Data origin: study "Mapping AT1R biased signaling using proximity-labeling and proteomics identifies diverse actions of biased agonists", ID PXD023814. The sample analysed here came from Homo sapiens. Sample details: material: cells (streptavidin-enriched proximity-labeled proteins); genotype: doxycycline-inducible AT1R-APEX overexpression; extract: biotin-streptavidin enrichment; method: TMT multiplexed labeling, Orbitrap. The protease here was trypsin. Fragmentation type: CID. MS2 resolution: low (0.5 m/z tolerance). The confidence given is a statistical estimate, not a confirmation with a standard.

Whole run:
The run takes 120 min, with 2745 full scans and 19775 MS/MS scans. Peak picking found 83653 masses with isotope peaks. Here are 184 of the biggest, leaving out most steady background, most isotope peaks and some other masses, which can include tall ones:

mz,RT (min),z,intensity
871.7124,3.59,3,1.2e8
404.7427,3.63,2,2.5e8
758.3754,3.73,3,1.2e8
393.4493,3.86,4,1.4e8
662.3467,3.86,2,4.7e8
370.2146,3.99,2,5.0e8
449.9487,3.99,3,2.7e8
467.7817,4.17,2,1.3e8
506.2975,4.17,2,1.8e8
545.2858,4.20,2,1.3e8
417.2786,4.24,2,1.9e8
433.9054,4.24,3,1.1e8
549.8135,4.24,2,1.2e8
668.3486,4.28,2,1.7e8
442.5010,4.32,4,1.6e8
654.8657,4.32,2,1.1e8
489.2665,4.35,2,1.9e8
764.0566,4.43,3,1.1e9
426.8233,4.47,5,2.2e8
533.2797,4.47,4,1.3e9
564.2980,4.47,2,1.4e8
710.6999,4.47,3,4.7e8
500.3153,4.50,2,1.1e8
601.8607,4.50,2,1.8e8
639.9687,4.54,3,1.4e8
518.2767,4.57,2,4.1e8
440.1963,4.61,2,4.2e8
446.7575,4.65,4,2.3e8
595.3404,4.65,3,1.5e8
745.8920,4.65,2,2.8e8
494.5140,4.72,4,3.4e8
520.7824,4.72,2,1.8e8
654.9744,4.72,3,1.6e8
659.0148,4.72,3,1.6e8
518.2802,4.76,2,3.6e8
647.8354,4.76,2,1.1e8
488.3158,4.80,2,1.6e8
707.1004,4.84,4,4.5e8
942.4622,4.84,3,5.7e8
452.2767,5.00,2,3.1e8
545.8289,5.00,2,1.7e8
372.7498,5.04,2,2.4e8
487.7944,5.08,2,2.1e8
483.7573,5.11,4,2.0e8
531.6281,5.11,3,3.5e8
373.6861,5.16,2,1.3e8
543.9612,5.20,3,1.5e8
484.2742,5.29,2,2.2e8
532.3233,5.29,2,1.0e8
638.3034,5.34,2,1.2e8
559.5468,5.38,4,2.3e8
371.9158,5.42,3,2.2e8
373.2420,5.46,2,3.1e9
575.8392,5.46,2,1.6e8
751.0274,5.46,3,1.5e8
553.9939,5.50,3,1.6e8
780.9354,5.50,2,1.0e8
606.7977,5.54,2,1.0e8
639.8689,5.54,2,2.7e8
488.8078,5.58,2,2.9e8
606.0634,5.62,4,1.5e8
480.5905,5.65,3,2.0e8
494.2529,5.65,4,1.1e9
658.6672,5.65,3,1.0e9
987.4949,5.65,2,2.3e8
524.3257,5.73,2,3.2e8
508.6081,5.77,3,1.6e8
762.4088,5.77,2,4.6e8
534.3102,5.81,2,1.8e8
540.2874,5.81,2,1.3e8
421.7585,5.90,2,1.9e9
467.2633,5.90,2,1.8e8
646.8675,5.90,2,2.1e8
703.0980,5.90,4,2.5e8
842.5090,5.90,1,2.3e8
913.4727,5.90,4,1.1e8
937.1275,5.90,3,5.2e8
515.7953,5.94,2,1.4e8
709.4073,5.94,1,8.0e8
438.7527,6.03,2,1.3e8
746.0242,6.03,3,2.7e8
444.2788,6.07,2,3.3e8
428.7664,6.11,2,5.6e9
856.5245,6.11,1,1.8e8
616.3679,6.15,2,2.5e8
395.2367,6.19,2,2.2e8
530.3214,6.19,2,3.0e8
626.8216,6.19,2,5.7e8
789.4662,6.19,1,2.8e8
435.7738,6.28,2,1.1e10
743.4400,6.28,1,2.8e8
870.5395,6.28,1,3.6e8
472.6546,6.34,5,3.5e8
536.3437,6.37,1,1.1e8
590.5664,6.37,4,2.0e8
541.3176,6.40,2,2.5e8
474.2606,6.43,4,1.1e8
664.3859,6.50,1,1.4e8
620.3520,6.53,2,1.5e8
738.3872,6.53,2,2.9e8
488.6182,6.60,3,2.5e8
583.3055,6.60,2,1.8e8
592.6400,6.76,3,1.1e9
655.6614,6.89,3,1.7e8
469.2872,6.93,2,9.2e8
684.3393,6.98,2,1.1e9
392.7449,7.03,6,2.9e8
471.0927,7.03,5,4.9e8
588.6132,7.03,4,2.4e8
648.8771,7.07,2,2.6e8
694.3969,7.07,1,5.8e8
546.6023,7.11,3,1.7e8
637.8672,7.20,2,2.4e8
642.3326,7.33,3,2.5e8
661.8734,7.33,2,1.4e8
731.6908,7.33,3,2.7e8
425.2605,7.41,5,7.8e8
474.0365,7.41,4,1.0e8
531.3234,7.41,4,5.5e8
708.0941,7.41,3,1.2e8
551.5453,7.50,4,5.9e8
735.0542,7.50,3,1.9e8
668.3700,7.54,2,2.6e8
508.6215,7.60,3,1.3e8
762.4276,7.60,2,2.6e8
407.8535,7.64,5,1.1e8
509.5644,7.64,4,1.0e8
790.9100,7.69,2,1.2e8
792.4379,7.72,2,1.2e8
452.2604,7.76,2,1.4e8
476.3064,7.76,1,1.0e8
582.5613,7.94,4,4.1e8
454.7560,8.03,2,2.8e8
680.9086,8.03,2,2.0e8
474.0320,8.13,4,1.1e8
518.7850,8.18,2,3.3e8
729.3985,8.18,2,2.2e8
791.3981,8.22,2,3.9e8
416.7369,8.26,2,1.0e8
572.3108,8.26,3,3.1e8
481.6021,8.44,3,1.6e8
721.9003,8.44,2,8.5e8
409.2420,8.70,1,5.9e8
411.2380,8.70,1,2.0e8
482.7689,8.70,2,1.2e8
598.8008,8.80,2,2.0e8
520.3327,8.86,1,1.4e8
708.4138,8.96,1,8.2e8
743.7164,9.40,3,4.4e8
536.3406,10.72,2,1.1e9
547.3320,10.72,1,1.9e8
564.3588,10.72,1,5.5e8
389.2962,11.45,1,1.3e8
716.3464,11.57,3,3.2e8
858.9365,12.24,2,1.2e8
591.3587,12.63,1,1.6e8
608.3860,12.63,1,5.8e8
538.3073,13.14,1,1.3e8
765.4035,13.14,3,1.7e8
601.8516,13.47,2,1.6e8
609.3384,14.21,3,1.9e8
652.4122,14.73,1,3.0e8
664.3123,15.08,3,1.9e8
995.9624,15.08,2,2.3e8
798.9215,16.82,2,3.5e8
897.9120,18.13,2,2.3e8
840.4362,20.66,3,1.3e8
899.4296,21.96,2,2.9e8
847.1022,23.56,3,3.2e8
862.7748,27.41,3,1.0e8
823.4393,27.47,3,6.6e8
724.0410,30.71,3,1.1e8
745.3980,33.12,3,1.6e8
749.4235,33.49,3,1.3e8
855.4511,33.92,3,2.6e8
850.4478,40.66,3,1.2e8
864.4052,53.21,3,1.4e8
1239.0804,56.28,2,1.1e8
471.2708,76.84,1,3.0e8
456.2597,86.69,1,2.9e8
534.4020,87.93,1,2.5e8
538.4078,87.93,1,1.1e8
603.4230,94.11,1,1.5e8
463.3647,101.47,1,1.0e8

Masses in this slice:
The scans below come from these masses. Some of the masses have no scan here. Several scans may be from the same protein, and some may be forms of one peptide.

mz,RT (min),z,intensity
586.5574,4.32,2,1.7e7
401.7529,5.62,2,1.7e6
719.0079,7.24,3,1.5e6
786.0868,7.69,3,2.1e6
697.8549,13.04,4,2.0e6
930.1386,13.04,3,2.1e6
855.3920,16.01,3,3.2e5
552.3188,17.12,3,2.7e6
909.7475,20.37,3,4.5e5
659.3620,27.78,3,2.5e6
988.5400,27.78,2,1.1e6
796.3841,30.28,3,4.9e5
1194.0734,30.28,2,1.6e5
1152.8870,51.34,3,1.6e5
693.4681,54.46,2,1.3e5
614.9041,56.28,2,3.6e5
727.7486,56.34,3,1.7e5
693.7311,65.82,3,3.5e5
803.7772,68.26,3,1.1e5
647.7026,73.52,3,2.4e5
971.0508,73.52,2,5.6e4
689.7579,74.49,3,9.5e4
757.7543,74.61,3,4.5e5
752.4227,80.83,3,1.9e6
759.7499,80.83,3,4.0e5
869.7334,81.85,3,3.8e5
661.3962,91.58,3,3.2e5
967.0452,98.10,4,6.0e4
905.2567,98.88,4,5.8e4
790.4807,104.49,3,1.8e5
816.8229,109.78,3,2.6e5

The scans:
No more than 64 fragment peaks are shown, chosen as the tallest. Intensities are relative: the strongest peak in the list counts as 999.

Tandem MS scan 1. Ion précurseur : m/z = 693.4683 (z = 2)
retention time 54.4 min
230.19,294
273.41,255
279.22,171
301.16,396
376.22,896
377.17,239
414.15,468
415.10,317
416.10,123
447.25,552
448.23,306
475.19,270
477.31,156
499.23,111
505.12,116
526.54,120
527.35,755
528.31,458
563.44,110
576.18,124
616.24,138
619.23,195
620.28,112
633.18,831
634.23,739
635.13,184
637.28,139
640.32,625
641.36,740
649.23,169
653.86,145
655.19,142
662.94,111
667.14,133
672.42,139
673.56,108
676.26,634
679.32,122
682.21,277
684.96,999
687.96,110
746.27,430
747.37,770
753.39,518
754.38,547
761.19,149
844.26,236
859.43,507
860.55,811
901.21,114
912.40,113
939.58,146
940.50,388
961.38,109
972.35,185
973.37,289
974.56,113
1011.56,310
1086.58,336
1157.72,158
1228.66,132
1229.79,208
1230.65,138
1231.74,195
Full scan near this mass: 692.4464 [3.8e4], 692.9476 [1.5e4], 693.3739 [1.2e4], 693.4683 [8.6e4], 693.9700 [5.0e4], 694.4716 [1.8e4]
Hits: {"[TMT6plex]-ALIIIWAK[TMT6plex]": "99%"}
Protein: Gem-associated protein 4 (GEMIN4, P57678)
Marked peaks: 376.22 y1, 633.18 y3, 527.35 b3, 640.32 b4, 447.25 y2, 753.39 b5, 859.43 y5, 414.15 b2, 746.27 y4, 301.16 b1, 377.17 y1 isotope, 972.35 y6, 939.58 b6, 616.24 y3-NH3, 499.23 a3

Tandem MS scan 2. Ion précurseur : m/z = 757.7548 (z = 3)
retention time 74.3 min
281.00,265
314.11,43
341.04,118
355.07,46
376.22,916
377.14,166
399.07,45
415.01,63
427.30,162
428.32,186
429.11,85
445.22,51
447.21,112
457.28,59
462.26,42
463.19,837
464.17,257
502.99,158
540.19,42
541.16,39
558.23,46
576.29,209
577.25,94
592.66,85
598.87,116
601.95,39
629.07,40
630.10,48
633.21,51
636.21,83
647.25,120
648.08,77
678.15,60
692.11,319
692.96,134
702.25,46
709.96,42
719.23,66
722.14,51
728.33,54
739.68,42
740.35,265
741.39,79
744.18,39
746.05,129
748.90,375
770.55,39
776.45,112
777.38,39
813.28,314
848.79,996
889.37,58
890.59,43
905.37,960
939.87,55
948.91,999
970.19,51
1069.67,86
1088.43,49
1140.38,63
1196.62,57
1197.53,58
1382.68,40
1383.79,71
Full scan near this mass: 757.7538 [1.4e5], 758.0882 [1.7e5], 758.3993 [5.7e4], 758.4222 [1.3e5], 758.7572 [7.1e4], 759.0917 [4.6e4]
Hits: {"[TMT6plex]-GAVSSALYM[Oxidation]AWLEALSK[TMT6plex]": "99%"}
Protein: Solute carrier family 12 member 2 (SLC12A2, P55011)
Marked peaks: 948.91 b16 2+, 848.79 b14 2+, 905.37 b15 2+, 376.22 y1, 463.19 y2, 692.11 b11 2+, 813.28 b13 2+, 464.17 y2 isotope, 576.29 y3, 377.14 y1 isotope, 647.25 y4 or y9 2+, 598.87 b10 2+, 776.45 y5, 577.25 y3 isotope, 457.28 b3, 889.37 y6, 1196.62 b10, 558.23 y3-H2O, 702.25 b6, 1382.68 b11, 777.38 y5 isotope

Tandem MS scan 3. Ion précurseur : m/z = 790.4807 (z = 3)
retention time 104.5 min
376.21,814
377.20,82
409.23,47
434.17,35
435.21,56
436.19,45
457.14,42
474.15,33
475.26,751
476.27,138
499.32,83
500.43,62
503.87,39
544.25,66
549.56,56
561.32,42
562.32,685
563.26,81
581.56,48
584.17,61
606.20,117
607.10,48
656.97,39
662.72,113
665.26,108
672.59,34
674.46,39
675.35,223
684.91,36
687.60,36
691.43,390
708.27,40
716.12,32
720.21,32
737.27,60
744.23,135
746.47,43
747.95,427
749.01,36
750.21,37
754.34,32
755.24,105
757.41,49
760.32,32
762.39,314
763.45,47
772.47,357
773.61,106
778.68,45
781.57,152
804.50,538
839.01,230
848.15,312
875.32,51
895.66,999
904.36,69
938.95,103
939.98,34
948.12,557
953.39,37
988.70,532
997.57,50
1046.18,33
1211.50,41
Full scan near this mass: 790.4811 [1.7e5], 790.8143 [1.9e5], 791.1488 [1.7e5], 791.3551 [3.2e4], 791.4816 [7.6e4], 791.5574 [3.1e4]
Hits: {"[TMT6plex]-QC[Carbamidomethyl]PLALDAILGLLSLSVK[TMT6plex]": "99%"}
Protein: Anaphase-promoting complex subunit 7 (ANAPC7, Q9UJX3)
Marked peaks: 895.66 b15-H2O 2+, 376.21 y1, 475.26 y2, 562.32 y3, 948.12 b16 2+, 804.50 b13 2+, 988.70 y7 or b17-H2O 2+, 747.95 b12 2+, 691.43 b11 2+, 762.39 y5, 848.15 b14 2+, 839.01 b14-H2O 2+, 675.35 y4, 476.27 y2 isotope, 606.20 b9 2+, 662.72 b10 2+, 938.95 b16-H2O 2+, 377.20 y1 isotope, 563.26 y3 isotope, 544.25 y3-H2O, 763.45 y5 isotope, 1211.50 b9

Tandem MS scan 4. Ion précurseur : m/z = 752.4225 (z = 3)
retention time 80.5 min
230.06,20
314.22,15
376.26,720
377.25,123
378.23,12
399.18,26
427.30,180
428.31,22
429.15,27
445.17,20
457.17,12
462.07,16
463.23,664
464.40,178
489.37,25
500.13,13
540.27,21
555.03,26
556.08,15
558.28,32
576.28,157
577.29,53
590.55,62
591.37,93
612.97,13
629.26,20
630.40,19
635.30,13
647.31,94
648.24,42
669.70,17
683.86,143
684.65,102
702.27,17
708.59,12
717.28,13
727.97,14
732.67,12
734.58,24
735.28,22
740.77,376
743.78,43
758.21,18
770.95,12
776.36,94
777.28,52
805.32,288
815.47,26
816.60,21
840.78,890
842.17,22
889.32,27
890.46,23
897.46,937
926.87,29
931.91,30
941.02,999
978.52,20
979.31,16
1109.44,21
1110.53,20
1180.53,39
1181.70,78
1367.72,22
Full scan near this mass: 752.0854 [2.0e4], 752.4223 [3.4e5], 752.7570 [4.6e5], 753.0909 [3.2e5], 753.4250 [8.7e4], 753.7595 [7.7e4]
Against scan 2, the neutral mass is about 16.00 Da lighter. Shared peaks include that scan's b3, b6, y1, y2, y3, y5 and y6. Moved by the same mass, divided by the ion's charge: that scan's b10 to 1180.53, b11 2+ to 683.86, b13 2+ to 805.32, b14 2+ to 840.78, b15 2+ to 897.46.
Hits: {"[TMT6plex]-GAVSSALYMAWLEALSK[TMT6plex]": "99%"}
Protein: Solute carrier family 12 member 2 (SLC12A2, P55011)
Marked peaks: 897.46 b15 2+, 840.78 b14 2+, 376.26 y1, 463.23 y2, 740.77 b12 2+, 805.32 b13 2+, 464.40 y2 isotope, 576.28 y3, 683.86 b11 2+, 377.25 y1 isotope, 647.31 y4, 776.36 y5, 577.29 y3 isotope, 648.24 y4 isotope, 1180.53 b10, 558.28 y3-H2O, 429.15 a3, 889.32 y6, 815.47 b7, 1109.44 b9, 629.26 y4-H2O, 978.52 b8, 702.27 b6, 457.17 b3

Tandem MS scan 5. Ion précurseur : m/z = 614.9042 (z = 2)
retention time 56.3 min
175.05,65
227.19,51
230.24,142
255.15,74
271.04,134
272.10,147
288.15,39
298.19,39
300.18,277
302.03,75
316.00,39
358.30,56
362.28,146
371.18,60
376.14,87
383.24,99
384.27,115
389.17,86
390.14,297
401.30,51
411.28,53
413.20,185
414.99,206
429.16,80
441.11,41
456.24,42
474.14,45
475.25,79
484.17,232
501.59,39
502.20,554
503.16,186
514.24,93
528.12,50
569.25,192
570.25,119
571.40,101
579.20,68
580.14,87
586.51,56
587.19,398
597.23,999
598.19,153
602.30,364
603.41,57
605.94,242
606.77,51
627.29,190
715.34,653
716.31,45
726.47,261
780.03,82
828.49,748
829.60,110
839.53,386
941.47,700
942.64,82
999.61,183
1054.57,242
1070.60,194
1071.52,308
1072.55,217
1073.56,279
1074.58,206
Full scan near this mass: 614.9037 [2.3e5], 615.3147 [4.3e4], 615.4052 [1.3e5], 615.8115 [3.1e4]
Hits: {"[TMT6plex]-C[Carbamidomethyl]LVLLLIR": "99%"}
Protein: Gem-associated protein 5 (GEMIN5, Q8TEQ6)
Marked peaks: 828.49 b5, 941.47 b6, 715.34 b4, 839.53 y7, 602.30 b3, 390.14 b1, 726.47 y6, 1054.57 b7, 605.94 p-H2O 2+, 627.29 y5, 503.16 b2, 271.04 y2-NH3, 384.27 y3-NH3, 829.60 b5 isotope, 383.24 y3-H2O, 514.24 y4, 942.64 b6 isotope, 475.25 a2, 175.05 y1, 603.41 b3 isotope, 401.30 y3, 716.31 b4 isotope, 288.15 y2

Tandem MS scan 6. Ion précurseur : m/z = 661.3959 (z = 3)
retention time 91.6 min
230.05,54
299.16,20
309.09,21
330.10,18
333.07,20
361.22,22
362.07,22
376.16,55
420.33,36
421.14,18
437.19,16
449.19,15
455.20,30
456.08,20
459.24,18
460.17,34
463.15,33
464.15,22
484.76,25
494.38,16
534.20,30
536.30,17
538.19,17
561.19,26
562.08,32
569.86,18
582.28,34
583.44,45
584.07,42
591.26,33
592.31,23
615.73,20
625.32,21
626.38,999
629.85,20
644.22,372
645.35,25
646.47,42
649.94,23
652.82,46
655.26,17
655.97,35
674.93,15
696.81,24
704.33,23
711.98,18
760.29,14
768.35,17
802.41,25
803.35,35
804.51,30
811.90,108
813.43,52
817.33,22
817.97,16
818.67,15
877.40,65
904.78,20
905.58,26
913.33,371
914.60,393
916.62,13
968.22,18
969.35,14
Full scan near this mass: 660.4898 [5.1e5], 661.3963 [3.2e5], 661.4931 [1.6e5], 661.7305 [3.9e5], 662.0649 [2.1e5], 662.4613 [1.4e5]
Hits: {"[TMT6plex]-MSLLQLVEILQSK[TMT6plex] plus a sodium ion in place of a proton (+21.982 Da), site not determined": "40%"}
Protein: Unconventional myosin-Ic (MYO1C, O00159), if the peptide is right
Marked peaks: 811.90 y12 2+, 376.16 y1, 583.44 b8 2+, 591.26 y3, 463.15 y2, 534.20 y7 2+, 561.19 b3, 484.76 y6 2+, 802.41 b5, 704.33 y4, 817.33 y5, 361.22 b1

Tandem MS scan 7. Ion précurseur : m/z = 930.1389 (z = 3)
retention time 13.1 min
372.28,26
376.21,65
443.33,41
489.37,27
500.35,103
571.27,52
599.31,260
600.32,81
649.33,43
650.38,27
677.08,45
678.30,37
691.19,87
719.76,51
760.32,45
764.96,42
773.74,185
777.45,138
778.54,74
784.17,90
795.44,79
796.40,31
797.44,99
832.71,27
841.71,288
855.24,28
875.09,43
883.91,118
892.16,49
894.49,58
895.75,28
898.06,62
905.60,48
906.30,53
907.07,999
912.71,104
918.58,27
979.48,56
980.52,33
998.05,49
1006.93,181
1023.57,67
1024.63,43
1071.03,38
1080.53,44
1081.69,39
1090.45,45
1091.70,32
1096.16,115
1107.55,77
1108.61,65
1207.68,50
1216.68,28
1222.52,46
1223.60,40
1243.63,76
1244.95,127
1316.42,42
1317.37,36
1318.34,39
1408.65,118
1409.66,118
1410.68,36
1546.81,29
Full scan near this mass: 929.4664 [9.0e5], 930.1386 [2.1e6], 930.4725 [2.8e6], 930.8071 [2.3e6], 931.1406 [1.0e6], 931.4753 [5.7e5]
Hits: {"[TMT6plex]-AAAGVPVVEGYHGEDQSDQC[Carbamidomethyl]LK[TMT6plex]": "99%"}
Protein: Methylcrotonoyl-CoA carboxylase subunit alpha, mitochondrial (MCCC1, Q96RQ3)
Marked peaks: 841.71 b15 2+, 599.31 b5, 773.74 y11 2+, 1006.93 b18 2+, 777.45 y4, 1244.95 y21 2+, 1408.65 y10, 1409.66 y10 isotope, 500.35 b4, 784.17 b14 2+, 691.19 b12 2+, 600.32 b5 isotope, 795.44 b7, 1107.55 y7, 1243.63 b11, 778.54 y4 isotope, 1023.57 b9, 376.21 y1, 1108.61 y7 isotope, 894.49 b8, 979.48 y6, 905.60 b16 2+, 1222.52 y8, 1080.53 b10, 1024.63 b9 isotope, 649.33 y3, 443.33 b3, 1223.60 y8 isotope, 980.52 y6 isotope, 796.40 b7 isotope, 489.37 y2, 372.28 b2

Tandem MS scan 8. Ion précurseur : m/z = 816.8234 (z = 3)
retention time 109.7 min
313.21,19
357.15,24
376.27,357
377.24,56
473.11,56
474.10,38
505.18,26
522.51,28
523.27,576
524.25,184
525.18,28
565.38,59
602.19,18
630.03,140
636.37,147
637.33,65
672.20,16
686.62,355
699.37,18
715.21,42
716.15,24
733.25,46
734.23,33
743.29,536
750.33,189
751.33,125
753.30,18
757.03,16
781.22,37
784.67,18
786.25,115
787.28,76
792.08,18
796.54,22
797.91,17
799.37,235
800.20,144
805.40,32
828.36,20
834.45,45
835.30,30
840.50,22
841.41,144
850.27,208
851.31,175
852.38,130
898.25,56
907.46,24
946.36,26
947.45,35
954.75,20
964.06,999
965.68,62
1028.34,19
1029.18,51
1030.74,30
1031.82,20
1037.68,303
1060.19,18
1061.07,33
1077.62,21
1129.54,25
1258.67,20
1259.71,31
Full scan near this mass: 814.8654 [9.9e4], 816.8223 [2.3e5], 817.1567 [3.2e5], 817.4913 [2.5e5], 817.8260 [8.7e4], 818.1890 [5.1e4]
Hits: {"[TMT6plex]-TAAEIAPFVEILLTNLFK[TMT6plex]": "99%"}
Protein: Exportin-2 (CSE1L, P55060)
Marked peaks: 964.06 b16 2+, 523.27 y2, 743.29 b12 2+, 376.27 y1, 686.62 b11 2+, 799.37 b13 2+, 850.27 b14 2+, 750.33 y4, 524.25 y2 isotope, 636.37 y3, 841.41 b14-H2O 2+ or b14-NH3 2+, 630.03 b10 2+, 786.25 b6, 637.33 y3 isotope, 565.38 b9 2+, 377.24 y1 isotope, 473.11 b3, 834.45 y5-NH3, 715.21 b5, 947.45 y6-NH3, 835.30 y5-NH3 isotope, 505.18 y2-H2O, 1129.54 b9, 716.15 b5 isotope, 1077.62 y7, 1258.67 b10, 602.19 b4

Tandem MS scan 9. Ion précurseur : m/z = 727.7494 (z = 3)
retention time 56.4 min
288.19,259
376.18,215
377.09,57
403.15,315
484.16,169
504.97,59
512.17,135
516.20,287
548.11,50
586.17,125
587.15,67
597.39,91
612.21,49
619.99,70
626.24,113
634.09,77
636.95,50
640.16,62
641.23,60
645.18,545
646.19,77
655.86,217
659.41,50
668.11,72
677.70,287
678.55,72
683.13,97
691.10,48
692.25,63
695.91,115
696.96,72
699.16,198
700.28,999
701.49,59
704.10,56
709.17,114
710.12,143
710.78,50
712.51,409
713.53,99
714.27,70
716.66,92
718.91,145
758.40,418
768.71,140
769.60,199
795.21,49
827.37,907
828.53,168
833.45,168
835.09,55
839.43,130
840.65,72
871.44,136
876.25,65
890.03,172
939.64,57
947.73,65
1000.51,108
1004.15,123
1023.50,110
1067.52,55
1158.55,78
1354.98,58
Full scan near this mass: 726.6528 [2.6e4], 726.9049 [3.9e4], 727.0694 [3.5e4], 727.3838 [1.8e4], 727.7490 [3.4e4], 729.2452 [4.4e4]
Hits: {"[TMT6plex]-EQVLQPVSAELLELDIR": "99%"}
Protein: Guanine nucleotide-binding protein-like 1 (GNL1, P36915)
Marked peaks: 827.37 b5, 645.18 y5, 758.40 y6, 712.51 b11 2+, 403.15 y3, 677.70 y12 2+, 516.20 y4, 288.19 y2, 655.86 b10 2+, 699.16 b4, 890.03 b14 2+, 833.45 b13 2+, 828.53 b5 isotope, 768.71 b12 2+, 871.44 y7, 512.17 b7 2+, 586.17 b3, 1004.15 b16 2+, 1023.50 b7, 1000.51 y8, 1158.55 y10, 646.19 y5 isotope

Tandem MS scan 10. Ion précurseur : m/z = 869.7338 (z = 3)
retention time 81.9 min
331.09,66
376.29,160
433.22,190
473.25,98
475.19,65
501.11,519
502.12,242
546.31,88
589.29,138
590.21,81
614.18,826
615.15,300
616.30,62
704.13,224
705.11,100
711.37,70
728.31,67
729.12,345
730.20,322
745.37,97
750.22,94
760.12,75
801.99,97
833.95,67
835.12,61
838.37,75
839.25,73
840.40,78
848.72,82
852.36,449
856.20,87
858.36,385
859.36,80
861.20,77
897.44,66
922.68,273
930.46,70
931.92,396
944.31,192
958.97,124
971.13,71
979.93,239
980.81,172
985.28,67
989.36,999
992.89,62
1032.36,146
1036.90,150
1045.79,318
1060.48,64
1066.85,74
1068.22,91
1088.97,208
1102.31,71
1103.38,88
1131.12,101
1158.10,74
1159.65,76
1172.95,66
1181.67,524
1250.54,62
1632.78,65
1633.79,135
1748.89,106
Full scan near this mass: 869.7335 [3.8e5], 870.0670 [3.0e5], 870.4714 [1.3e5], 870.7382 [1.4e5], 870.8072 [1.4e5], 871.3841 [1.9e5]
Hits: {"[TMT6plex]-DADEEGEGDEETPTSAPGSSLAGR picked at isotope +1": "30%", "[TMT6plex]-DSLDDLFPNEEEEDPSNGLSR": "5%"}
Protein: Guanine nucleotide-binding protein-like 1 (GNL1, P36915), if the peptide is right
Marked peaks for the first candidate: 931.92 b16 2+, 1032.36 b8

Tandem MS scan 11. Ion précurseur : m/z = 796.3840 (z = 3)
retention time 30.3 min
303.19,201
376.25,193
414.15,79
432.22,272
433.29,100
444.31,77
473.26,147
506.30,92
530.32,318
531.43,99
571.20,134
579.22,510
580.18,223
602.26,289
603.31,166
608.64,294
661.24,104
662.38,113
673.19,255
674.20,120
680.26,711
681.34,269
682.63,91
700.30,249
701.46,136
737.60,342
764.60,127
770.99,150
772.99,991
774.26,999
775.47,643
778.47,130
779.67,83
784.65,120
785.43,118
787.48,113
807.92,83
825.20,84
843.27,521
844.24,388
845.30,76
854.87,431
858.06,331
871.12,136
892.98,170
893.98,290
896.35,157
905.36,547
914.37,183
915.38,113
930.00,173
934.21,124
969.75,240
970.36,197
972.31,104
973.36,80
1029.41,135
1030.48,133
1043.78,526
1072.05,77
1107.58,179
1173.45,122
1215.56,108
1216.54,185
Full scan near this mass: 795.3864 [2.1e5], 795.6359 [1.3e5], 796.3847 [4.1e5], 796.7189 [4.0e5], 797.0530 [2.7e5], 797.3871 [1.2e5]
Hits: {"[TMT6plex]-QSTDLPTGWEEAYTFEGAR": "99%"}
Protein: Pleckstrin homology domain-containing family A member 5 (PLEKHA5, Q9HAU0)
Marked peaks: 774.26 b5, 772.99 b12 2+, 680.26 y6, 905.36 b14 2+, 843.27 y7, 579.22 y5, 854.87 b13 2+ or y15-H2O 2+, 737.60 b11 2+, 608.64 b9 2+, 432.22 y4, 681.34 y6 isotope, 580.18 y5 isotope, 303.19 y3, 914.37 y8, 1029.41 b8, 915.38 y8 isotope, 1215.56 b9, 972.31 b7 or y17 2+, 661.24 b4, 433.29 y4 isotope, 414.15 y4-H2O

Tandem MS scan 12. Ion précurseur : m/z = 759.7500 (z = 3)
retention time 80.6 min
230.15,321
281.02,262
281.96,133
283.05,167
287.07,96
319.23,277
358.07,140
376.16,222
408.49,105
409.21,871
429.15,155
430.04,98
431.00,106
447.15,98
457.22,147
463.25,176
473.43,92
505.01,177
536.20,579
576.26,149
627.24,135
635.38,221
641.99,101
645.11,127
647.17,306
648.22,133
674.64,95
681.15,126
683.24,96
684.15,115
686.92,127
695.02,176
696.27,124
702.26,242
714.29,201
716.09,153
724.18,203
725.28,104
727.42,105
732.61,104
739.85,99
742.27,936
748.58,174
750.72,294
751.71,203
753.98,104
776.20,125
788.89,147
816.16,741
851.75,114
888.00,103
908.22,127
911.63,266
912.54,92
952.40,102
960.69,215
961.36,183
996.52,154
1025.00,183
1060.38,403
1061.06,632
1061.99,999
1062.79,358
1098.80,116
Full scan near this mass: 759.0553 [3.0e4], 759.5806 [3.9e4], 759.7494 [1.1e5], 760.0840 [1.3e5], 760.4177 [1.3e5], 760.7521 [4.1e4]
Relative to scan 4, the neutral mass is about 21.98 Da heavier. The peaks in common include scan 4's b3, b6, y1, y2, y3 and y4. Moved by the same mass, divided by the ion's charge: that scan's b13 2+ to 816.16, b15 2+ to 908.22.
Hits: {"[TMT6plex]-GAVSSALYMAWLEALSK[TMT6plex] + a sodium ion in place of a proton (+21.982 Da) (site open)": "90%"}
Protein: Solute carrier family 12 member 2 (SLC12A2, P55011)
Marked peaks: 816.16 b13 2+, 647.17 y4, 702.26 b6, 376.16 y1, 960.69 y15 2+, 463.25 y2, 429.15 a3, 576.26 y3, 457.22 b3, 358.07 b2 or y1-H2O, 648.22 y4 isotope, 908.22 b15 2+, 684.15 b11 2+ or b6-H2O, 753.98 p-H2O 3+, 287.07 b1

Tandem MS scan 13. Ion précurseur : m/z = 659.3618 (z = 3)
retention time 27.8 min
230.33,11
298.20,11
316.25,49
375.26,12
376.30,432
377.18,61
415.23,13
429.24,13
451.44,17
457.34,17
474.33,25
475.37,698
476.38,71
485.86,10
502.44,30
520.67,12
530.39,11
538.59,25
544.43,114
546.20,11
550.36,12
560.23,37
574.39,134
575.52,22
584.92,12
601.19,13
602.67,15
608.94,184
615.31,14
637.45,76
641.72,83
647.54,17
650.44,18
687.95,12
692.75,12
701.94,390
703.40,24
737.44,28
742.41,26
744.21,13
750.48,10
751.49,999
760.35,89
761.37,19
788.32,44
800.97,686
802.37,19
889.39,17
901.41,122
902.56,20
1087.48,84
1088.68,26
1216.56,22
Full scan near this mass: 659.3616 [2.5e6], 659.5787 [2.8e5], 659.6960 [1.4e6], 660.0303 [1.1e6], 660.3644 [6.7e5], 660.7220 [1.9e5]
Hits: {"[TMT6plex]-SQDVELWEGEVVK[TMT6plex]": "99%"}
Protein: LIM domain and actin-binding protein 1 (LIMA1, Q9UHB6)
Marked peaks: 751.49 b11 2+, 475.37 y2, 800.97 b12 2+, 376.30 y1, 701.94 b10 2+, 608.94 b8 2+, 574.39 y3, 901.41 b6, 544.43 b7 2+, 760.35 y5 or a5, 1087.48 b7, 637.45 b9 2+, 476.38 y2 isotope, 377.18 y1 isotope, 788.32 b5, 560.23 b3, 1088.68 b7 isotope, 538.59 y7 2+, 703.40 y4, 575.52 y3 isotope, 1216.56 b8, 902.56 b6 isotope

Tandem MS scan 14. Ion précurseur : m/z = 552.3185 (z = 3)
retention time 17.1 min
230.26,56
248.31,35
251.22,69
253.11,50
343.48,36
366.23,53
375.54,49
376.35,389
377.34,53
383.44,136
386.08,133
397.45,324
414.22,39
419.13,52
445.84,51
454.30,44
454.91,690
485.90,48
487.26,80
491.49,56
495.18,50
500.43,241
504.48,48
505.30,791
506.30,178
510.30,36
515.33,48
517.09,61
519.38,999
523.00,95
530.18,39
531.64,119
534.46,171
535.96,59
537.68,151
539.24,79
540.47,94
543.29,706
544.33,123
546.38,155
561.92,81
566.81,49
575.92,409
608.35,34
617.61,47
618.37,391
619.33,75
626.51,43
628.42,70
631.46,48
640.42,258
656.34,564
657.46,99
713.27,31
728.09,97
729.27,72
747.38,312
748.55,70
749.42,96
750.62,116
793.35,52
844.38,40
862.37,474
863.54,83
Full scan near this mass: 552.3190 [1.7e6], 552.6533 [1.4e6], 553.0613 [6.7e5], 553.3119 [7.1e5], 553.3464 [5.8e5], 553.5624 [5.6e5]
Hits: {"[TMT6plex]-LAELHDELEK[TMT6plex]": "99%"}
Protein: Solute carrier family 12 member 2 (SLC12A2, P55011)
Marked peaks: 519.38 b7 2+, 505.30 y2, 543.29 b3, 454.91 b6 2+, 656.34 b4, 862.37 y5, 575.92 b8 2+, 618.37 y3, 376.35 y1, 397.45 b5 2+, 747.38 y4, 640.42 b9 2+, 500.43 y6 2+, 506.30 y2 isotope, 546.38 p-H2O 3+, 544.33 b3 isotope, 657.46 b4 isotope, 863.54 y5 isotope, 487.26 y2-H2O, 619.33 y3 isotope, 748.55 y4 isotope, 377.34 y1 isotope, 793.35 b5, 515.33 a3, 844.38 y5-H2O, 414.22 b2

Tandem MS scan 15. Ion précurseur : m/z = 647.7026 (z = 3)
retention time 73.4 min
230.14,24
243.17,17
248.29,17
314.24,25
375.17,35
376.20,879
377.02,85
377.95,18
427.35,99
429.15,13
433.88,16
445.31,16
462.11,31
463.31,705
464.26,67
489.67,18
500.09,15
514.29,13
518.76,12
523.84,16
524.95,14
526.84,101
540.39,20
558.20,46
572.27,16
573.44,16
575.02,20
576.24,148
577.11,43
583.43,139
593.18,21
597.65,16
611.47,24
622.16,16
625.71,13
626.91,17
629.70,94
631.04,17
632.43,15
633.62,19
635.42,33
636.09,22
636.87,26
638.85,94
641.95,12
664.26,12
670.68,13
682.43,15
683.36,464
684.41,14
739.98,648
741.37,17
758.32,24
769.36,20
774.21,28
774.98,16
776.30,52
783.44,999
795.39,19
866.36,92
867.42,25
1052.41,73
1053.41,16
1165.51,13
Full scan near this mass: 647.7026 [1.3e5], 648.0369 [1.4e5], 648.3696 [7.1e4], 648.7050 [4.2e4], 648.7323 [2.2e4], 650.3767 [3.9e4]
Relative to scan 4, the neutral mass is about 314.16 Da lighter. Shared peaks include scan 4's y1, y2, y3 and y5. Shifted by that mass, divided by the ion's charge: that scan's b10 to 866.36 (b6 here), b11 2+ to 526.84 (b7 2+ here), b12 2+ to 583.43 (b8 2+ here), b14 2+ to 683.36 (b10 2+ here), b15 2+ to 739.98 (b11 2+ here).
Hits: {"[TMT6plex]-SALYMAWLEALSK[TMT6plex]": "99%"}
Protein: Solute carrier family 12 member 2 (SLC12A2, P55011)
Marked peaks: 783.44 b12 2+, 376.20 y1, 463.31 y2, 739.98 b11 2+, 683.36 b10 2+, 576.24 y3, 583.43 b8 2+, 526.84 b7 2+, 638.85 b9-H2O 2+, 866.36 b6, 377.02 y1 isotope, 1052.41 b7, 464.26 y2 isotope, 776.30 y5, 558.20 y3-H2O, 577.11 y3 isotope, 774.21 b12-H2O 2+, 867.42 b6 isotope, 758.32 y5-H2O, 1053.41 b7 isotope, 1165.51 b8

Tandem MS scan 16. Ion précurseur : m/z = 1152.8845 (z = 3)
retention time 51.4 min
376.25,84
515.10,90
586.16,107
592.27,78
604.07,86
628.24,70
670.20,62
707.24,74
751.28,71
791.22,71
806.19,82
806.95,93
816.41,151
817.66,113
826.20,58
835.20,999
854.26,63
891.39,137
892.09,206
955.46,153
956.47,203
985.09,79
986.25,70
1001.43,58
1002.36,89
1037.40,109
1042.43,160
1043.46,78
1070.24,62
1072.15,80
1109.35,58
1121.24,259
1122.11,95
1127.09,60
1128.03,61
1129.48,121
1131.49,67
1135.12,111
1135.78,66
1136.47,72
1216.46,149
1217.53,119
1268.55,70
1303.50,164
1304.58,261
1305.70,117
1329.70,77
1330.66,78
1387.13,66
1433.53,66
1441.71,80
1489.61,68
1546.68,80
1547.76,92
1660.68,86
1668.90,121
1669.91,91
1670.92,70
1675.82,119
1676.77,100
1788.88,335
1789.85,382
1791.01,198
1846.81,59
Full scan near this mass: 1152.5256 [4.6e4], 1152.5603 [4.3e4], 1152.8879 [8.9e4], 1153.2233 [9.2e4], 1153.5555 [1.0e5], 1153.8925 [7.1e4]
Hits: {"[TMT6plex]-ISENS[Phospho]YSLDDLEIGPGQLSSSTFDSEK[TMT6plex]": "35%", "[TMT6plex]-IS[Phospho]ENSYSLDDLEIGPGQLSSSTFDSEK[TMT6plex]": "30%", "[TMT6plex]-ISENSYS[Phospho]LDDLEIGPGQLSSSTFDSEK[TMT6plex]": "20%", "[TMT6plex]-ISENSY[Phospho]SLDDLEIGPGQLSSSTFDSEK[TMT6plex]": "5%"}
Protein: LIM domain and actin-binding protein 1 (LIMA1, Q9UHB6)
Marked peaks for the first candidate: 835.20 y14 2+, 1789.85 b13 isotope, 1788.88 b13, 1121.24 b18 2+, 956.47 y16 2+, 1042.43 y7, 955.46 y6, 1216.46 y9, 891.39 y15 2+, 1129.48 y8, 1668.90 y14, 1217.53 y9 isotope, 1675.82 b12, 1676.77 b12 isotope, 1547.76 b11 isotope, 1669.91 y14 isotope, 376.25 y1, 806.19 y13 2+, 1072.15 b18-H3PO4 2+, 1546.68 b11, 592.27 y3, 1043.46 y7 isotope, 1330.66 y10 isotope, 1329.70 y10, 707.24 y4, 1433.53 b10, 854.26 y5, 1070.24 y18 2+, 1128.03 y19 2+

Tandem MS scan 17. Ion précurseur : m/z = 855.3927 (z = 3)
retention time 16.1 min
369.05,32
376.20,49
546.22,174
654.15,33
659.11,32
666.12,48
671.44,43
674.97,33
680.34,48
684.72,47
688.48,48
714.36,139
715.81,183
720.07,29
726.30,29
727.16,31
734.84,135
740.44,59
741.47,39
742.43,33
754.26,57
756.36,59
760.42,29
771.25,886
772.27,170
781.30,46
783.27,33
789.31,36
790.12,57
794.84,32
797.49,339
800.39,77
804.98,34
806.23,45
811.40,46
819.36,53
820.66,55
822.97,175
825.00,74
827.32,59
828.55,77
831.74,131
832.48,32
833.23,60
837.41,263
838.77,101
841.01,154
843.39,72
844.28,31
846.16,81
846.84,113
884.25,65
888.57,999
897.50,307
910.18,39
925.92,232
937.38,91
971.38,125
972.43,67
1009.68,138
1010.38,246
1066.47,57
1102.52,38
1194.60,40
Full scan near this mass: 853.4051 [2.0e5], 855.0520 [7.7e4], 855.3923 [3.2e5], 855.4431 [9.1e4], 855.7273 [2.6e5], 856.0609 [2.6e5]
Hits: {"[TMT6plex]-NSMHVDMADEAYSIGPAPSQQS": "90%"}
Protein: Methylcrotonoyl-CoA carboxylase subunit alpha, mitochondrial (MCCC1, Q96RQ3)
Marked peaks: 888.57 b14-H2O 2+, 771.25 y8, 797.49 b12 2+, 897.50 b14 2+, 1010.38 b17 2+, 925.92 b15 2+, 715.81 b11 2+, 546.22 y5, 772.27 y8 isotope, 841.01 b13 2+, 714.36 y7, 831.74 b13-H2O 2+, 971.38 y10, 972.43 y10 isotope, 884.25 y9, 754.26 y8-NH3, 781.30 b5-NH3

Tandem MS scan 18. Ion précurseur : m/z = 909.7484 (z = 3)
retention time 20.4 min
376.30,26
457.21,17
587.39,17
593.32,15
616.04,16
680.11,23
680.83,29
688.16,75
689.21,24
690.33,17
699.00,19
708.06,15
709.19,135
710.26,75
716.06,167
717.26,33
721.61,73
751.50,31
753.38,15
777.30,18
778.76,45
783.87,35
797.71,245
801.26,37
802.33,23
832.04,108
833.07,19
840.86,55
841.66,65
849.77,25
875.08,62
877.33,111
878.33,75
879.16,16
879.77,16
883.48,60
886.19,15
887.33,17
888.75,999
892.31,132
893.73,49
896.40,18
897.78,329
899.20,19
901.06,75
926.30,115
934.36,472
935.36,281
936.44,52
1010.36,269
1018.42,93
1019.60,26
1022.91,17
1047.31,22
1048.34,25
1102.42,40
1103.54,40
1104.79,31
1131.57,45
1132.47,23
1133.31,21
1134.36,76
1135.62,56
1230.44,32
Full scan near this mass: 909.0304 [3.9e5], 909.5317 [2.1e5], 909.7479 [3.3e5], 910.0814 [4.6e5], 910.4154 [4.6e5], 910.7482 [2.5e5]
Against scan 17, the neutral mass is about 163.07 Da heavier. Recurring here: that scan's b11 2+, b12 2+, b13 2+, b14 2+, b15 2+ and b17 2+. Shifted by that mass: scan 17's y5 to 709.19 (y6 here), y7 to 877.33 (y8 here), y8 to 934.36 (y9 here), y9 to 1047.31 (y10 here), y10 to 1134.36 (y11 here).
Hits: {"[TMT6plex]-NSMHVDMADEAYSIGPAPSQQSY": "99%"}
Protein: Methylcrotonoyl-CoA carboxylase subunit alpha, mitochondrial (MCCC1, Q96RQ3)
Marked peaks: 888.75 b14-H2O 2+ or b14-NH3 2+, 934.36 y9, 897.78 b14 2+, 935.36 y9 isotope, 1010.36 b17 2+, 797.71 b12 2+, 716.06 b11 2+, 709.19 y6, 926.30 b15 2+, 877.33 y8, 832.04 b13-H2O 2+, 1134.36 y11, 710.26 y6 isotope, 878.33 y8 isotope, 840.86 b13 2+, 1230.44 b9, 1047.31 y10

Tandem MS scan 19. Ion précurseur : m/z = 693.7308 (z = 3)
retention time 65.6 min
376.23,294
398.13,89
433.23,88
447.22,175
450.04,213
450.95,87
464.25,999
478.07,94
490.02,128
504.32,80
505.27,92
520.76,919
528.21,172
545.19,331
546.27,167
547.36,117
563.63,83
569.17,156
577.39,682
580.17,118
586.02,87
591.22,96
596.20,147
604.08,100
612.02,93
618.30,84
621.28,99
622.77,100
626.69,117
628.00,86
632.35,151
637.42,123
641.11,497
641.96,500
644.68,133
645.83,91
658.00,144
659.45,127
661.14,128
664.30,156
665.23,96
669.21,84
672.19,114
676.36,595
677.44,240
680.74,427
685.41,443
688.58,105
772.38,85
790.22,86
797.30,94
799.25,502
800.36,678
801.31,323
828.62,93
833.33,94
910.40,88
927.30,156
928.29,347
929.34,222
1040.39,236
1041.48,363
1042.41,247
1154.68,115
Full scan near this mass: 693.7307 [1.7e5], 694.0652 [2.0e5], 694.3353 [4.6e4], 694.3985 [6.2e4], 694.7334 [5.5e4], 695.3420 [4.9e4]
Hits: {"[TMT6plex]-MALFPHLLQPVLWER": "55%", "[TMT6plex]-QQLLSQPQHEREK[TMT6plex]": "15%"}
Protein: Exportin-2 (CSE1L, P55060), if the peptide is right
Marked peaks for the first candidate: 464.25 y7 2+, 520.76 y8 2+, 577.39 y9 2+, 799.25 y6, 641.11 b9 2+, 545.19 b3, 1040.39 y8, 927.30 y7, 490.02 y3

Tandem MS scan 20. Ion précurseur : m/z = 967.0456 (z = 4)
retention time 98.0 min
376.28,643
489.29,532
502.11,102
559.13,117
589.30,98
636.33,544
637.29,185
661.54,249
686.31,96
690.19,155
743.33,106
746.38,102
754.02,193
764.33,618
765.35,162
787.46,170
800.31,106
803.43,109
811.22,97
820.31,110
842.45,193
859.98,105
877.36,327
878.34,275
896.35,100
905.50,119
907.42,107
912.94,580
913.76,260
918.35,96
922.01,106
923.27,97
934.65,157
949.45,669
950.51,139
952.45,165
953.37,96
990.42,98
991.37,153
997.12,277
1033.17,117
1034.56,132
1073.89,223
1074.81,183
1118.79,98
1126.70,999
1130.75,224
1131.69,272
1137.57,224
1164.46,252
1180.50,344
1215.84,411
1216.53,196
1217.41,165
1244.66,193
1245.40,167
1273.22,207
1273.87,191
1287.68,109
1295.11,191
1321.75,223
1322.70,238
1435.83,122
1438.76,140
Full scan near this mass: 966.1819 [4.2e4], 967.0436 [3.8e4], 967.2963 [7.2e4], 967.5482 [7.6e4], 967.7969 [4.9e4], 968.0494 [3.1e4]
Hits: {"[TMT6plex]-LSIMSIENC[Carbamidomethyl]PLSHLPPQIVAGGPSFIIQFLK[TMT6plex]": "99%"}
Protein: Leucine-rich repeat protein SHOC-2 (SHOC2, Q9UQ13)
Marked peaks: 376.28 y1, 764.33 y4, 912.94 b14 2+, 636.33 y3, 489.29 y2, 1215.84 b20 2+, 1180.50 b19 2+, 877.36 y5, 661.54 y9 2+, 1130.75 b18 2+, 1137.57 y7, 1321.75 y9, 1073.89 b17 2+, 754.02 y12 2+, 1295.11 y22 2+, 637.29 y3 isotope, 952.45 b15-H2O 2+, 765.35 y4 isotope, 1435.83 y11, 803.43 y13 2+, 743.33 b5-H2O, 859.98 y14 2+, 746.38 y4-H2O, 990.42 y6

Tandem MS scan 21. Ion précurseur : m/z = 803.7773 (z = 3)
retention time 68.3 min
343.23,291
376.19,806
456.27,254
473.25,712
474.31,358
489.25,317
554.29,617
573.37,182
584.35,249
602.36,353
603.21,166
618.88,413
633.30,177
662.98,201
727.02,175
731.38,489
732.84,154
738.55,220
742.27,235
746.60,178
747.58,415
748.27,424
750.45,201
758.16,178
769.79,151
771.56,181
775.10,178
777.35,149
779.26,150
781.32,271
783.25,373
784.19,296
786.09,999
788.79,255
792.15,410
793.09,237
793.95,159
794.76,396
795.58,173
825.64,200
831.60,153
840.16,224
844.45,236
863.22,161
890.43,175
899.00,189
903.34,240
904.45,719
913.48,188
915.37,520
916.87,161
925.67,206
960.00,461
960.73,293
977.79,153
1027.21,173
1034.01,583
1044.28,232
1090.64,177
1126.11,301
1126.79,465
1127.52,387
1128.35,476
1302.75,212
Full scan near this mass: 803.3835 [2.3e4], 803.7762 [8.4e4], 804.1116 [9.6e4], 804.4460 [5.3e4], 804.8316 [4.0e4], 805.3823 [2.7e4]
Hits: unidentified

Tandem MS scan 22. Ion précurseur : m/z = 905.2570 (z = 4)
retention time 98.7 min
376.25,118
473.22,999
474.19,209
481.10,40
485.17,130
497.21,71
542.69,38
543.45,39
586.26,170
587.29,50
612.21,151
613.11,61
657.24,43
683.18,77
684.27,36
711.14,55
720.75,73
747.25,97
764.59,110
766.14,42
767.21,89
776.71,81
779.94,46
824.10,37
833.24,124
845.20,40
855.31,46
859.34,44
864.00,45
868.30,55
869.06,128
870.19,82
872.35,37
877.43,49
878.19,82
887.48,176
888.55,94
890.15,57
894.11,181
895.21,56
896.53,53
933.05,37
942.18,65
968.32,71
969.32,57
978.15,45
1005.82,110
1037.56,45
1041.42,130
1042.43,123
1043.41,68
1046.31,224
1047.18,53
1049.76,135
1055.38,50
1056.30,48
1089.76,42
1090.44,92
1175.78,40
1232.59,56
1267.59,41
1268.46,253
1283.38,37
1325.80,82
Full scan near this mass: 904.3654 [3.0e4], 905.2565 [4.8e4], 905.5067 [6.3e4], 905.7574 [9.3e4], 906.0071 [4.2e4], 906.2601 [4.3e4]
Hits: {"[TMT6plex]-SVFAIFFPAATGILAGANISGDLADPQSAIPK[TMT6plex]": "99%"}
Protein: Solute carrier family 12 member 2 (SLC12A2, P55011)
Marked peaks: 473.22 y2, 1268.46 y10, 1046.31 b19 2+, 474.19 y2 isotope, 586.26 y3, 1041.42 b7, 485.17 y7 2+, 376.25 y1, 764.59 y13 2+, 747.25 b5, 1090.44 y20 2+, 720.75 y12 2+, 587.29 y3 isotope, 657.24 y4, 1267.59 b24 2+, 542.69 y8 2+, 872.35 y6

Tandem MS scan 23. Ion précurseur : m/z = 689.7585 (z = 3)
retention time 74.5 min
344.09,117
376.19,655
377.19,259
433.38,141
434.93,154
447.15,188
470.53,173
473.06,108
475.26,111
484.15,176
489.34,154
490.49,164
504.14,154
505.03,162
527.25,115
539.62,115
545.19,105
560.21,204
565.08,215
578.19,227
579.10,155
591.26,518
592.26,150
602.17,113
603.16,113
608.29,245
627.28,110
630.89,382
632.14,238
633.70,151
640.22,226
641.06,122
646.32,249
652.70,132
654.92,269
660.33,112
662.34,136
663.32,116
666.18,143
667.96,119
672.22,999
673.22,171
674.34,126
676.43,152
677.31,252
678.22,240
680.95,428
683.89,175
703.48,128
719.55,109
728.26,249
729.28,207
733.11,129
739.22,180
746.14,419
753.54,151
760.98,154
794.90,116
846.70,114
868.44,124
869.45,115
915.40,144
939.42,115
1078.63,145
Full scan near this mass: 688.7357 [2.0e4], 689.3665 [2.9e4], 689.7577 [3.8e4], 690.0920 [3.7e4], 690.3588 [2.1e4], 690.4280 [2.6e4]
Hits: {"[TMT6plex]-ILALLDALSTVHSQK[TMT6plex]": "99%"}
Protein: Ribosome biogenesis protein BMS1 homolog (BMS1, Q14692)
Marked peaks: 376.19 y1, 591.26 y3, 728.26 y4, 640.22 b4, 683.89 p-H2O 3+, 504.14 y2, 753.54 b5, 592.26 y3 isotope, 868.44 b6, 641.06 b4 isotope, 527.25 b3, 939.42 b7, 846.70 b14 2+

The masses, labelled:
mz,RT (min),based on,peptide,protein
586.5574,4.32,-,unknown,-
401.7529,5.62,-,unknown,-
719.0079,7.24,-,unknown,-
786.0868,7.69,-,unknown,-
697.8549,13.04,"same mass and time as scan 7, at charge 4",[TMT6plex]-AAAGVPVVEGYHGEDQSDQC[Carbamidomethyl]LK[TMT6plex],MCCC1
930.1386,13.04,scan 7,[TMT6plex]-AAAGVPVVEGYHGEDQSDQC[Carbamidomethyl]LK[TMT6plex],MCCC1
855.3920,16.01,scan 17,[TMT6plex]-NSMHVDMADEAYSIGPAPSQQS,MCCC1
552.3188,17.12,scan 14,[TMT6plex]-LAELHDELEK[TMT6plex],SLC12A2
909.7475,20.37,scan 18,[TMT6plex]-NSMHVDMADEAYSIGPAPSQQSY,MCCC1
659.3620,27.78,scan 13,[TMT6plex]-SQDVELWEGEVVK[TMT6plex],LIMA1
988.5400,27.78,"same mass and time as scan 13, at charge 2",[TMT6plex]-SQDVELWEGEVVK[TMT6plex],LIMA1
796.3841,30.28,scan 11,[TMT6plex]-QSTDLPTGWEEAYTFEGAR,PLEKHA5
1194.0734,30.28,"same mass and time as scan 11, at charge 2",[TMT6plex]-QSTDLPTGWEEAYTFEGAR,PLEKHA5
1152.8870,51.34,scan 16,[TMT6plex]-ISENS[Phospho]YSLDDLEIGPGQLSSSTFDSEK[TMT6plex] (site uncertain),LIMA1
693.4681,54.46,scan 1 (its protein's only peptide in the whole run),[TMT6plex]-ALIIIWAK[TMT6plex],GEMIN4 (rests on one peptide)
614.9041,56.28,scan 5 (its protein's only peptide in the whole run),[TMT6plex]-C[Carbamidomethyl]LVLLLIR,GEMIN5 (rests on one peptide)
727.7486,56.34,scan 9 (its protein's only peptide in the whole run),[TMT6plex]-EQVLQPVSAELLELDIR,GNL1 (rests on one peptide)
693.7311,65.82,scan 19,[TMT6plex]-MALFPHLLQPVLWER (uncertain),"CSE1L, if the peptide is right"
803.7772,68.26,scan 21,unknown,-
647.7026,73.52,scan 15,[TMT6plex]-SALYMAWLEALSK[TMT6plex],SLC12A2
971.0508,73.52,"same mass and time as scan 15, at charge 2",[TMT6plex]-SALYMAWLEALSK[TMT6plex],SLC12A2
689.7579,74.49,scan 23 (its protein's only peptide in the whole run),[TMT6plex]-ILALLDALSTVHSQK[TMT6plex],BMS1 (rests on one peptide)
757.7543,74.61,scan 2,[TMT6plex]-GAVSSALYM[Oxidation]AWLEALSK[TMT6plex],SLC12A2
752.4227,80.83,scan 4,[TMT6plex]-GAVSSALYMAWLEALSK[TMT6plex],SLC12A2
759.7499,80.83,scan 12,[TMT6plex]-GAVSSALYMAWLEALSK[TMT6plex] with a sodium ion in place of a proton (+21.982 Da); the site is not settled,SLC12A2
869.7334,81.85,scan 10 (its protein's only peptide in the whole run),[TMT6plex]-DADEEGEGDEETPTSAPGSSLAGR picked at isotope +1 (only a guess),"GNL1, if the peptide is right (rests on one peptide)"
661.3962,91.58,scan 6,[TMT6plex]-MSLLQLVEILQSK[TMT6plex] + a sodium ion in place of a proton (+21.982 Da) (site open) (only a guess),"MYO1C, if the peptide is right"
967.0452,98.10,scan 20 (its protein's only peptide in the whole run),[TMT6plex]-LSIMSIENC[Carbamidomethyl]PLSHLPPQIVAGGPSFIIQFLK[TMT6plex],SHOC2 (rests on one peptide)
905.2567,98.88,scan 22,[TMT6plex]-SVFAIFFPAATGILAGANISGDLADPQSAIPK[TMT6plex],SLC12A2
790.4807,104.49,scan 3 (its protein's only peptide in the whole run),[TMT6plex]-QC[Carbamidomethyl]PLALDAILGLLSLSVK[TMT6plex],ANAPC7 (rests on one peptide)
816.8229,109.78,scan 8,[TMT6plex]-TAAEIAPFVEILLTNLFK[TMT6plex],CSE1L

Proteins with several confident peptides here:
- Scans 2, 4, 12, 14, 15 and 22: 4 peptides of Solute carrier family 12 member 2 (SLC12A2, P55011). These scans cover residues 243-252, 489-520 and 1176-1192 of its 1212 residues.
- Scans 7, 17 and 18: 3 peptides of Methylcrotonoyl-CoA carboxylase subunit alpha, mitochondrial (MCCC1, Q96RQ3). These scans cover residues 85-107 and 171-192 of its 725 residues.
- Scans 13 and 16: 2 peptides of LIM domain and actin-binding protein 1 (LIMA1, Q9UHB6). These scans cover residues 224-250 and 726-738 of its 759 residues.